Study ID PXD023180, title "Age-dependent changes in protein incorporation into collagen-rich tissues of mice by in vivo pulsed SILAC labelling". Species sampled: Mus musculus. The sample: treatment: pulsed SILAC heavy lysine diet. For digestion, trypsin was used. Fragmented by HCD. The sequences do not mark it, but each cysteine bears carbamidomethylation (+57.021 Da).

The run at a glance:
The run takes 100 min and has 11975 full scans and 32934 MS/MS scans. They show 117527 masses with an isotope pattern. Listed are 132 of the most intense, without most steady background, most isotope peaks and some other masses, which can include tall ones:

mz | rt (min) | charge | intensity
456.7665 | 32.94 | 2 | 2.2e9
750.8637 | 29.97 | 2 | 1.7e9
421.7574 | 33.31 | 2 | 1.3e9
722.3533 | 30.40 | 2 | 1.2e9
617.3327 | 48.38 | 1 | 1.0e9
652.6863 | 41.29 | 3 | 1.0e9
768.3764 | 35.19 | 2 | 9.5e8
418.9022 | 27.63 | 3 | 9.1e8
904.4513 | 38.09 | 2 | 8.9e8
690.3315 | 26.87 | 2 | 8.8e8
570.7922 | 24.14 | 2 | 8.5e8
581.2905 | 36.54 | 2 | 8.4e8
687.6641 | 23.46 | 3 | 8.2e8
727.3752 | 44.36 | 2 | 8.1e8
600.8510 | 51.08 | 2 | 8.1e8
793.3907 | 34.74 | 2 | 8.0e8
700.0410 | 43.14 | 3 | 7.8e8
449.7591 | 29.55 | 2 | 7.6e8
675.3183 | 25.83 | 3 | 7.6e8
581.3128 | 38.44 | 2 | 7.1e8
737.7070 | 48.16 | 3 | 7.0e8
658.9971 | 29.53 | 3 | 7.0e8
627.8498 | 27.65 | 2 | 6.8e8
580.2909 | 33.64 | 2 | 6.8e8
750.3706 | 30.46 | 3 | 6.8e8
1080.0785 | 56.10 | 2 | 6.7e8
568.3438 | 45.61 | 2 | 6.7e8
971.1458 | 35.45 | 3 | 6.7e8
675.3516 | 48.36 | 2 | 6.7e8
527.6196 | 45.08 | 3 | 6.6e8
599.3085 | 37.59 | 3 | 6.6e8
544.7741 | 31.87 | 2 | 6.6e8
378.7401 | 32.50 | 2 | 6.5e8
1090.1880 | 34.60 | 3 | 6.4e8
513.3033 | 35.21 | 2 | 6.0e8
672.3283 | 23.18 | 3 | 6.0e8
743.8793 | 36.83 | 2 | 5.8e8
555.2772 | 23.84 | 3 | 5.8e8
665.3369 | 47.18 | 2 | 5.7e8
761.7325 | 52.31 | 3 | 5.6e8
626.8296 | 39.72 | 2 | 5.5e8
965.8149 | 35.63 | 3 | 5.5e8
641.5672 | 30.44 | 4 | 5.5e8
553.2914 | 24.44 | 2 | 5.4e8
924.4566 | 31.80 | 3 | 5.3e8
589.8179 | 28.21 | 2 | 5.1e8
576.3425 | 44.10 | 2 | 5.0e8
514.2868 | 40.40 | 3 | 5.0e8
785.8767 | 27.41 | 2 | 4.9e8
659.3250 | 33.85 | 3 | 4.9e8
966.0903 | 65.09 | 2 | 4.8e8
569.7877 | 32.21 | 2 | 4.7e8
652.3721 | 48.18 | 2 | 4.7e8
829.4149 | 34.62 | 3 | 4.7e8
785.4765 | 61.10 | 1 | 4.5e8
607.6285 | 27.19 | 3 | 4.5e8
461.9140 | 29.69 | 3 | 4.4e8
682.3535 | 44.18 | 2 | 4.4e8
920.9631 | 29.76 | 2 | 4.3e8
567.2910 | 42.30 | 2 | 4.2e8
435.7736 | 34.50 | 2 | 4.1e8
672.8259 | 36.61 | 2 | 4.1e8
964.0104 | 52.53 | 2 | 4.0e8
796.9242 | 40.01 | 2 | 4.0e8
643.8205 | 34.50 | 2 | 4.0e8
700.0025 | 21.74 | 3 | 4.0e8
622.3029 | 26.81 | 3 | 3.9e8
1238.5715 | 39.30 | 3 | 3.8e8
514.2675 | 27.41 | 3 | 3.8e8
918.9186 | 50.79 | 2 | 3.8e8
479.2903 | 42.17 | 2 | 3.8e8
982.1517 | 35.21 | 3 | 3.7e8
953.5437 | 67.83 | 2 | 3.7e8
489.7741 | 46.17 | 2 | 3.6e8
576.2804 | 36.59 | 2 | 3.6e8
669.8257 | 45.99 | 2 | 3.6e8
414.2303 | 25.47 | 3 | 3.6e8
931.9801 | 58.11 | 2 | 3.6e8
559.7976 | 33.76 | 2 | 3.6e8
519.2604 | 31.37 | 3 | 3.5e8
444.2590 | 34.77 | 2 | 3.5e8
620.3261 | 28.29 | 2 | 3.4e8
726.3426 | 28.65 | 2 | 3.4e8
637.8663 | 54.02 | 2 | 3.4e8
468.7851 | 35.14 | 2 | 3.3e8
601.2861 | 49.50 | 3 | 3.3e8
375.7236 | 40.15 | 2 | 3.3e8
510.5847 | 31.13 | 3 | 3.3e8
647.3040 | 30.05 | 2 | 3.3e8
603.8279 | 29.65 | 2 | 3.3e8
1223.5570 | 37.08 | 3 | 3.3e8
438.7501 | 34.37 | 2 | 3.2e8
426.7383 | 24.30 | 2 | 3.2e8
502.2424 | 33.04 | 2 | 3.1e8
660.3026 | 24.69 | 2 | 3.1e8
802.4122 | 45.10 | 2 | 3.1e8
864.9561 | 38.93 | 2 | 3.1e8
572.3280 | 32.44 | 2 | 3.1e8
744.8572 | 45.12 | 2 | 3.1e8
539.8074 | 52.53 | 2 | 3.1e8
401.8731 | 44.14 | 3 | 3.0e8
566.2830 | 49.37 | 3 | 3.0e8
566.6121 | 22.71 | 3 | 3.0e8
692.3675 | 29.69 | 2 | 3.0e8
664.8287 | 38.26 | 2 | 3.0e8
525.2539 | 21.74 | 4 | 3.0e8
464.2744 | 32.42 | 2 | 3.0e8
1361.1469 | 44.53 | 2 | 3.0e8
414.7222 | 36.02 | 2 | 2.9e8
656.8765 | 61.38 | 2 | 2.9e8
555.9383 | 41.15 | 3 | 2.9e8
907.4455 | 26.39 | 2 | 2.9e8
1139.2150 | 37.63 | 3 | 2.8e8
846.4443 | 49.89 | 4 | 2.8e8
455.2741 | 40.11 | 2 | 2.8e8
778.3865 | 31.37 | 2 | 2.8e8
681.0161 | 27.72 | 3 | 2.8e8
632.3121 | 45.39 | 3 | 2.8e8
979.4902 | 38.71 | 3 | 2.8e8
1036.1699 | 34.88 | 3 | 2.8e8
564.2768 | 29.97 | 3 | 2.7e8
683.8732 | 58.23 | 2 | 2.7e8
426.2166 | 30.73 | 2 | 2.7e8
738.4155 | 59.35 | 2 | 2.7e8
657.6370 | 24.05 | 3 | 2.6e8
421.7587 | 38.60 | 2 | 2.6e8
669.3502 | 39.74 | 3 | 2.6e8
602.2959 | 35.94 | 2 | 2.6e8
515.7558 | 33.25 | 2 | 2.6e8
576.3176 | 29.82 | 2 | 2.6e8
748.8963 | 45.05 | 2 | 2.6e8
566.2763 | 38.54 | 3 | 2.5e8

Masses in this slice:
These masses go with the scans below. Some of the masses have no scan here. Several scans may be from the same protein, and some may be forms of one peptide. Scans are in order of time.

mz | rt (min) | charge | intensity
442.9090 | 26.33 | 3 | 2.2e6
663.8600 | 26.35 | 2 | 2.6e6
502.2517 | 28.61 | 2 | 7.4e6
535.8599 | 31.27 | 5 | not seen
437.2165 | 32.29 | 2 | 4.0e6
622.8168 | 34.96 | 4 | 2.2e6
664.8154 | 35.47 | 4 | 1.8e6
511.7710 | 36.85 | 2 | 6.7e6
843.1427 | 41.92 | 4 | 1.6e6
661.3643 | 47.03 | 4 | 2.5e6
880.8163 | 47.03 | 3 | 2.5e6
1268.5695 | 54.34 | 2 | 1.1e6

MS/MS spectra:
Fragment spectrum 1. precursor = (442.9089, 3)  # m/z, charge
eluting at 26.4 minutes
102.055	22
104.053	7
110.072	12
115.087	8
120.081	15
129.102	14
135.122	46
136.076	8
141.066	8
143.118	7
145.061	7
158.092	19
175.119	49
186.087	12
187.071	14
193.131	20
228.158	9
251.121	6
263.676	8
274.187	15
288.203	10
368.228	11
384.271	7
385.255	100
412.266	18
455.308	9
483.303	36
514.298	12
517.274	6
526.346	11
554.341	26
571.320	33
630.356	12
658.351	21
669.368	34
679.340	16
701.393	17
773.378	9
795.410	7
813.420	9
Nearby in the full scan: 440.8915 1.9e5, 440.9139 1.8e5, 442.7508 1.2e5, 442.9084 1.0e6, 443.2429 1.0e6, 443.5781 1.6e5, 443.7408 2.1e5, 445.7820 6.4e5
Assigned peaks: 175.119 = y1 | 288.203 = y2 | 385.255 = y3 | 193.131 = y3²⁺ | 514.298 = y4 | 571.320 = y5 | 658.351 = y6 | 773.378 = y7 | 412.266 = b4 | 483.303 = b5 | 554.341 = b6 | 669.368 = b7 | 813.420 = b9 | 158.092 = y1-NH3 | 368.228 = y3-NH3 | 795.410 = b9-H2O | 384.271 = a4 | 455.308 = a5 | 526.346 = a6 | 145.061 = internal SG | 187.071 = internal AD | 102.055 = immonium E
Sequence: GRVVAADSGEPLR
Est. probability: 99%
Runners-up: none
From: Cartilage intermediate layer protein 2 (Cilp2, D3Z7H8)

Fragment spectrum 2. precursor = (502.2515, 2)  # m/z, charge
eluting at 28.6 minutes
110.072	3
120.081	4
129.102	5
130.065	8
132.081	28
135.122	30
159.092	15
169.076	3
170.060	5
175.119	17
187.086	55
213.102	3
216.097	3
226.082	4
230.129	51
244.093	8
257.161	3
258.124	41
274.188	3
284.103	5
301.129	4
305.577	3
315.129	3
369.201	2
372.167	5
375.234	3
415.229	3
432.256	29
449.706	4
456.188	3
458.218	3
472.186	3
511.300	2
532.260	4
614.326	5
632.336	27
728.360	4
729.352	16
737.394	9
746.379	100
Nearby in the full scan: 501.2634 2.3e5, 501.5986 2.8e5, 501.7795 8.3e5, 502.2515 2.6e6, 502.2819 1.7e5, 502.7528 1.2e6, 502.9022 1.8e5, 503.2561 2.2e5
Assigned peaks: 175.119 = y1 | 274.188 = y2 | 375.234 = y3 | 432.256 = y4 | 632.336 = y6 | 746.379 = y7 | 258.124 = b2 | 372.167 = b3 | 257.161 = y2-NH3 | 415.229 = y4-NH3 | 614.326 = y6-H2O | 729.352 = y7-NH3 | 458.218 = y8-NH3²⁺ | 230.129 = a2 | 216.097 = internal NE-CO | 226.082 = internal NE-H2O | 244.093 = internal NE | 301.129 = internal WN | 315.129 = internal NEA | 159.092 = immonium W
Sequence: AWNEAGTVR
Est. probability: 99%
Runners-up: none
From: Cartilage intermediate layer protein 2 (Cilp2, D3Z7H8)

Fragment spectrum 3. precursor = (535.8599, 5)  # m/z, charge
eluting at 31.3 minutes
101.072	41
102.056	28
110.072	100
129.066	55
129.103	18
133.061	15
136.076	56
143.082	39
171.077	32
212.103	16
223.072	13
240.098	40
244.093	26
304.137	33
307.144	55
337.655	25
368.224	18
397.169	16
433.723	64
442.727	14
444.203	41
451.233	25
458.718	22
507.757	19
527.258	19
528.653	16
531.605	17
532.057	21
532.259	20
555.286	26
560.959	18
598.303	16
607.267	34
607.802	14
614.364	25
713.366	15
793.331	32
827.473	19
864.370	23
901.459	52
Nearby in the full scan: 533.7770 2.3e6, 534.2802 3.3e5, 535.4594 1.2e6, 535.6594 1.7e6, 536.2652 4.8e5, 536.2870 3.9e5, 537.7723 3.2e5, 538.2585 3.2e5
Assigned peaks: 307.144 = y2 | 444.203 = y3 | 607.267 = y4 | 304.137 = y4²⁺ | 793.331 = y6 | 397.169 = y6²⁺ | 864.370 = y7 | 129.103 = y1-H2O | 240.098 = b2-NH3 | 337.655 = b7-H2O²⁺ | 458.718 = b9-H2O²⁺ | 607.802 = b12-H2O²⁺ | 101.072 = a1 | 532.057 = precursor-NH3⁵⁺ | 129.066 = internal AG | 102.056 = immonium E | 110.072 = immonium H | 136.076 = immonium Y | 532.259 = precursor-NH3⁵⁺ isotope
Sequence: QQGSGPHLELQGLHQAQAGEYHCK as its M+2 isotope
Est. probability: 60%
Runners-up: none
From: Cartilage intermediate layer protein 2 (Cilp2, D3Z7H8), if the peptide is right

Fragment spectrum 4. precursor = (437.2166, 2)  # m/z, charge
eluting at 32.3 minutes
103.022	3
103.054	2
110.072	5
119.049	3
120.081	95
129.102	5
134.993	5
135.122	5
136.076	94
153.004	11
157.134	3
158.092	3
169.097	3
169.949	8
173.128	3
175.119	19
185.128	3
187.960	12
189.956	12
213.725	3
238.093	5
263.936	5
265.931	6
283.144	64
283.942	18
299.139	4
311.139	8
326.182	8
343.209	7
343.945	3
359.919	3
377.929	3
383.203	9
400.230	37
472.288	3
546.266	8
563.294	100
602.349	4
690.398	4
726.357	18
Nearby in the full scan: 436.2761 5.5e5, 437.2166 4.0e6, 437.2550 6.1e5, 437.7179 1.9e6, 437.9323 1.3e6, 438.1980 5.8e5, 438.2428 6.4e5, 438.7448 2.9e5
Assigned peaks: 175.119 = y1 | 343.209 = y3 | 400.230 = y4 | 563.294 = y5 | 726.357 = y6 | 311.139 = b2 | 158.092 = y1-NH3 | 326.182 = y3-NH3 | 383.203 = y4-NH3 | 546.266 = y5-NH3 | 283.144 = a2 | 169.097 = internal PA | 120.081 = immonium F | 136.076 = immonium Y
Sequence: FYYGPAR
Est. probability: 99%
Runners-up: none
From: Cartilage intermediate layer protein 2 (Cilp2, D3Z7H8)

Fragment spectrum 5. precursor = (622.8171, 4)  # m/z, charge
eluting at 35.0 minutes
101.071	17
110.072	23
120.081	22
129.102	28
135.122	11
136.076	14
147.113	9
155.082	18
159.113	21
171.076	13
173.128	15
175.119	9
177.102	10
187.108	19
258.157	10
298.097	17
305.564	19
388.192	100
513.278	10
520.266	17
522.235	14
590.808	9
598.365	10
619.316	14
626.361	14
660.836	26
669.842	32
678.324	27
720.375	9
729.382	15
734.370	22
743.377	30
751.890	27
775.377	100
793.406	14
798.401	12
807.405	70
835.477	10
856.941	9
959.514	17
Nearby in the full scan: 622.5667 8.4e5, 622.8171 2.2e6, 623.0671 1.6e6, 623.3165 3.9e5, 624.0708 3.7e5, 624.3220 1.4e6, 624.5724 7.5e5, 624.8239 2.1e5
Assigned peaks: 147.113 = y1 | 522.235 = y5 | 678.324 = y7 | 775.377 = y8 | 388.192 = y8²⁺ | 258.157 = b2 | 513.278 = b5 | 626.361 = b6 | 590.808 = b12²⁺ | 619.316 = b13²⁺ | 669.842 = b14²⁺ | 743.377 = b15²⁺ | 807.405 = b16²⁺ | 856.941 = b17²⁺ | 129.102 = y1-H2O | 660.836 = b14-H2O²⁺ | 734.370 = b15-H2O²⁺ | 798.401 = b16-H2O²⁺ | 598.365 = a6 | 155.082 = internal PG | 101.071 = immonium Q | 110.072 = immonium H | 120.081 = immonium F
Sequence: TRPGTIATSGTHGTFQVPGVCAGSK as its M+1 isotope
Est. probability: 99%
Runners-up: none
From: Cartilage intermediate layer protein 2 (Cilp2, D3Z7H8)

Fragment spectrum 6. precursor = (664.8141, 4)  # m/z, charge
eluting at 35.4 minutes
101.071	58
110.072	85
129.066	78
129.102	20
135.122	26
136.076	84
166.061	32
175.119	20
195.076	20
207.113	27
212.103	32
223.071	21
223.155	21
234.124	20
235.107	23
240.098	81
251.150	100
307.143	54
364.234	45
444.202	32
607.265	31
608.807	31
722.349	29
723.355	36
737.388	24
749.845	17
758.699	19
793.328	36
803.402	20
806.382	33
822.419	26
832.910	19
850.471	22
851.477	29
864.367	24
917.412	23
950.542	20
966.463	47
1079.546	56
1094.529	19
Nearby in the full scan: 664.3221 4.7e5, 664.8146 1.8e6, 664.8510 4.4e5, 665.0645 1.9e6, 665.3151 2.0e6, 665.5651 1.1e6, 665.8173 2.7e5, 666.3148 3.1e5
Assigned peaks: 307.143 = y2 | 444.202 = y3 | 607.265 = y4 | 793.328 = y6 | 864.367 = y7 | 749.845 = y13²⁺ | 806.382 = y22³⁺ | 240.098 = b2 | 917.412 = b9 | 832.910 = b16²⁺ | 129.102 = y1-H2O | 223.071 = b2-NH3 | 212.103 = a2 | 101.071 = immonium Q | 110.072 = immonium H | 136.076 = immonium Y
Sequence: [Gln->pyro-Glu]-QQGSGPHLELQGLHQAQAGEYHCK
Est. probability: 90%
Runners-up: none
From: Cartilage intermediate layer protein 2 (Cilp2, D3Z7H8)

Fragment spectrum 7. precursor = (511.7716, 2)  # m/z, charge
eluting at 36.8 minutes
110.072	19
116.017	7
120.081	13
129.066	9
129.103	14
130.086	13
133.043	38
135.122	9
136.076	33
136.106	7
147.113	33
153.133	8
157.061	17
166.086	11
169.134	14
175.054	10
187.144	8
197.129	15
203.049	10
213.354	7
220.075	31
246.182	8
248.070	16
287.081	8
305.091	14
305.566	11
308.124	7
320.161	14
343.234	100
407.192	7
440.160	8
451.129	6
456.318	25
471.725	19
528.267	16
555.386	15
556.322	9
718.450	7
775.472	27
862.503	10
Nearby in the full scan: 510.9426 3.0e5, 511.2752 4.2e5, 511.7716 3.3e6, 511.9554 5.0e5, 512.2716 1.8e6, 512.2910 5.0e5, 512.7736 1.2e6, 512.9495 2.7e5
Assigned peaks: 147.113 = y1 | 246.182 = y2 | 343.234 = y3 | 456.318 = y4 | 555.386 = y5 | 718.450 = y6 | 775.472 = y7 | 862.503 = y8 | 248.070 = b2 | 305.091 = b3 | 129.103 = y1-H2O | 130.086 = y1-NH3 | 287.081 = b3-H2O | 133.043 = a1 | 220.075 = a2 | 169.134 = internal PV-CO | 197.129 = internal PV | 308.124 = internal SGY | 320.161 = internal GYV | 407.192 = internal SGYV | 136.076 = immonium Y
Sequence: CSGYVLPVK
Est. probability: 99%
Runners-up: none
From: Cartilage intermediate layer protein 2 (Cilp2, D3Z7H8)

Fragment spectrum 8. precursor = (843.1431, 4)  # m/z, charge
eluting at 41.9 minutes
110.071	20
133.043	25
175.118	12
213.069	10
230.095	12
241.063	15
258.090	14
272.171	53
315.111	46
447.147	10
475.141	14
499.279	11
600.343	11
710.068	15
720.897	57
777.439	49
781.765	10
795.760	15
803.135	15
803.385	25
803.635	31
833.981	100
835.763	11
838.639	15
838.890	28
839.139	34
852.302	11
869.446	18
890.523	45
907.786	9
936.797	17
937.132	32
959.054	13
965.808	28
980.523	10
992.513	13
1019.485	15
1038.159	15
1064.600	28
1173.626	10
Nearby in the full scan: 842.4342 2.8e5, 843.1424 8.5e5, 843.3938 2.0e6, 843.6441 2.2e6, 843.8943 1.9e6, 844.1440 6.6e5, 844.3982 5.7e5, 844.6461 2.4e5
Assigned peaks: 175.118 = y1 | 600.343 = y6 | 499.279 = y10²⁺ | 720.897 = y15²⁺ | 777.439 = y16²⁺ | 833.981 = y17²⁺ | 890.523 = y18²⁺ | 959.054 = y19²⁺ | 1064.600 = y21²⁺ | 710.068 = y21³⁺ | 835.763 = y24³⁺ | 869.446 = y25³⁺ | 907.786 = y26³⁺ | 936.797 = y27³⁺ | 965.808 = y28³⁺ | 1038.159 = y30³⁺ | 803.135 = y31⁴⁺ | 258.090 = b2 | 315.111 = b3 | 475.141 = b4 | 795.760 = b14²⁺ | 852.302 = b15²⁺ | 980.523 = y10-NH3 | 133.043 = a1 | 230.095 = a2 | 447.147 = a4 | 838.639 = precursor-H2O⁴⁺ | 838.890 = precursor-NH3⁴⁺ | 110.071 = immonium H | 803.385 = y31⁴⁺ isotope | 803.635 = y31⁴⁺ 2nd isotope | 839.139 = precursor-NH3⁴⁺ isotope | 937.132 = y27³⁺ isotope
Sequence: CPGCSSDTCGCPNHILLGSVVTPSGRPLSGAR
Est. probability: 99%
Runners-up: none
From: Cartilage intermediate layer protein 2 (Cilp2, D3Z7H8)

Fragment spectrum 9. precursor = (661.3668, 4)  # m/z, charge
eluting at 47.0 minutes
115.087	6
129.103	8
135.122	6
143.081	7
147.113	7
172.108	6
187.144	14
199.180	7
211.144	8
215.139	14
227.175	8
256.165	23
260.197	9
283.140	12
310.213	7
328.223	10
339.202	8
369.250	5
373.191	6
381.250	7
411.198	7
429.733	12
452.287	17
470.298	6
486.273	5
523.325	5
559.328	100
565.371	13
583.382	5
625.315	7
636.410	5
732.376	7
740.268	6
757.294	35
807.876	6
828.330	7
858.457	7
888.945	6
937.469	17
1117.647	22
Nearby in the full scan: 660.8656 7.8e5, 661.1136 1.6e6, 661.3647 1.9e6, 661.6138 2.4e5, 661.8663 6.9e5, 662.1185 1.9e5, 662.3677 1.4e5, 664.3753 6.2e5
Assigned peaks: 147.113 = y1 | 260.197 = y2 | 187.144 = y3²⁺ | 1117.647 = y9 | 559.328 = y9²⁺ | 732.376 = y12²⁺ | 888.945 = y15²⁺ | 937.469 = y16²⁺ | 625.315 = y16³⁺ | 143.081 = b2 | 256.165 = b3 | 369.250 = b4 | 470.298 = b5 | 583.382 = b6 | 129.103 = y1-H2O | 452.287 = b5-H2O | 565.371 = b6-H2O | 115.087 = a2 | 199.180 = internal LL-CO | 215.139 = internal LT | 227.175 = internal LL | 283.140 = internal PGQ | 310.213 = internal LLT-H2O | 328.223 = internal LLT | 339.202 = internal LAPG | 411.198 = internal PGQQ
Sequence: AALLTILAPGQQACDPRPQEHLIK as its M+2 isotope
Est. probability: 99%
Runners-up: none
From: Cartilage intermediate layer protein 2 (Cilp2, D3Z7H8)

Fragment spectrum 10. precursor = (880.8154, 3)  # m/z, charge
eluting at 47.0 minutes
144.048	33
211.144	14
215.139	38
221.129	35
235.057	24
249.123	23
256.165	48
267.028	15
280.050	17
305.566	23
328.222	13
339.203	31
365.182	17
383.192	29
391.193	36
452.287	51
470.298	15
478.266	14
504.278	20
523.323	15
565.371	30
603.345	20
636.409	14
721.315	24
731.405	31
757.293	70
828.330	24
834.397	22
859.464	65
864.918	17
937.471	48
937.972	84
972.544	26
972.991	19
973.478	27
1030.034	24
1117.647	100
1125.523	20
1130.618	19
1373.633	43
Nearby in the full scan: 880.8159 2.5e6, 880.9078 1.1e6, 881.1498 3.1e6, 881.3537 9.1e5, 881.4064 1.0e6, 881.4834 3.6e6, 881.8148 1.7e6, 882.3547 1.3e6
Assigned peaks: 1117.647 = y9 | 937.471 = y16²⁺ | 972.991 = y17²⁺ | 256.165 = b3 | 470.298 = b5 | 452.287 = b5-H2O | 565.371 = b6-H2O | 328.222 = internal LLT | 339.203 = internal LAPG | 937.972 = y16²⁺ isotope
Sequence: AALLTILAPGQQACDPRPQEHLIK
Est. probability: 60%
Runners-up: none
From: Cartilage intermediate layer protein 2 (Cilp2, D3Z7H8), if the peptide is right

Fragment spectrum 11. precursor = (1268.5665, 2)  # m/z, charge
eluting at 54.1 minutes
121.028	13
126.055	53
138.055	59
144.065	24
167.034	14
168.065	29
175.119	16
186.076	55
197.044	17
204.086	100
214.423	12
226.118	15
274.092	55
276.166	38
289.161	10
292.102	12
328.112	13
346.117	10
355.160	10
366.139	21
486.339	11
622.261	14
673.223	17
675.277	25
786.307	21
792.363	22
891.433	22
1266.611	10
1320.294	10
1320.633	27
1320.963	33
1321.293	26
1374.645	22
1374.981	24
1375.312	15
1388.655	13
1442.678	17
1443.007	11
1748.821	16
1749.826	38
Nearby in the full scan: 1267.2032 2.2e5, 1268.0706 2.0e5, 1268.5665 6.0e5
Assigned peaks: 175.119 = y1 | 276.166 = y2 | 622.261 = y5 | 792.363 = y7 | 891.433 = y8 | 1748.821 = y17 | 786.307 = b7 | 1749.826 = y17 isotope
Sequence: LPDDCGQPGGGPTYLDVGLCADTR as its M+2 isotope
Est. probability: 90%
Runners-up: none
From: Cartilage intermediate layer protein 2 (Cilp2, D3Z7H8)

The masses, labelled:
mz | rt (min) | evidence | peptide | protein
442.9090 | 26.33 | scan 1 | GRVVAADSGEPLR | Cilp2
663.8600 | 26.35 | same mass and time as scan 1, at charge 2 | GRVVAADSGEPLR | Cilp2
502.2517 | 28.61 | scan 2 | AWNEAGTVR | Cilp2
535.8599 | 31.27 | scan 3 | QQGSGPHLELQGLHQAQAGEYHCK as its M+2 isotope (uncertain) | Cilp2, if the peptide is right
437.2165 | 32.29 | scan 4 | FYYGPAR | Cilp2
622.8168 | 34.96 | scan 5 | TRPGTIATSGTHGTFQVPGVCAGSK as its M+1 isotope | Cilp2
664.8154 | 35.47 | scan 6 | [Gln->pyro-Glu]-QQGSGPHLELQGLHQAQAGEYHCK | Cilp2
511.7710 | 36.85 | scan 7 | CSGYVLPVK | Cilp2
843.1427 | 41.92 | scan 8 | CPGCSSDTCGCPNHILLGSVVTPSGRPLSGAR | Cilp2
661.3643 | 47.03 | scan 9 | AALLTILAPGQQACDPRPQEHLIK as its M+2 isotope | Cilp2
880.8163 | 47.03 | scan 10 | AALLTILAPGQQACDPRPQEHLIK (uncertain) | Cilp2, if the peptide is right
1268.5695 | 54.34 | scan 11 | LPDDCGQPGGGPTYLDVGLCADTR as its M+2 isotope | Cilp2

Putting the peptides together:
- Scans 1, 2, 4, 5, 6, 7, 8, 9 and 11: 9 peptides of Cartilage intermediate layer protein 2 (Cilp2, D3Z7H8). These scans cover residues 82-88, 196-227, 232-256, 338-370, 373-420, 451-459 and 478-490 of its 1162 residues. Scans 3 and 10 may belong here too.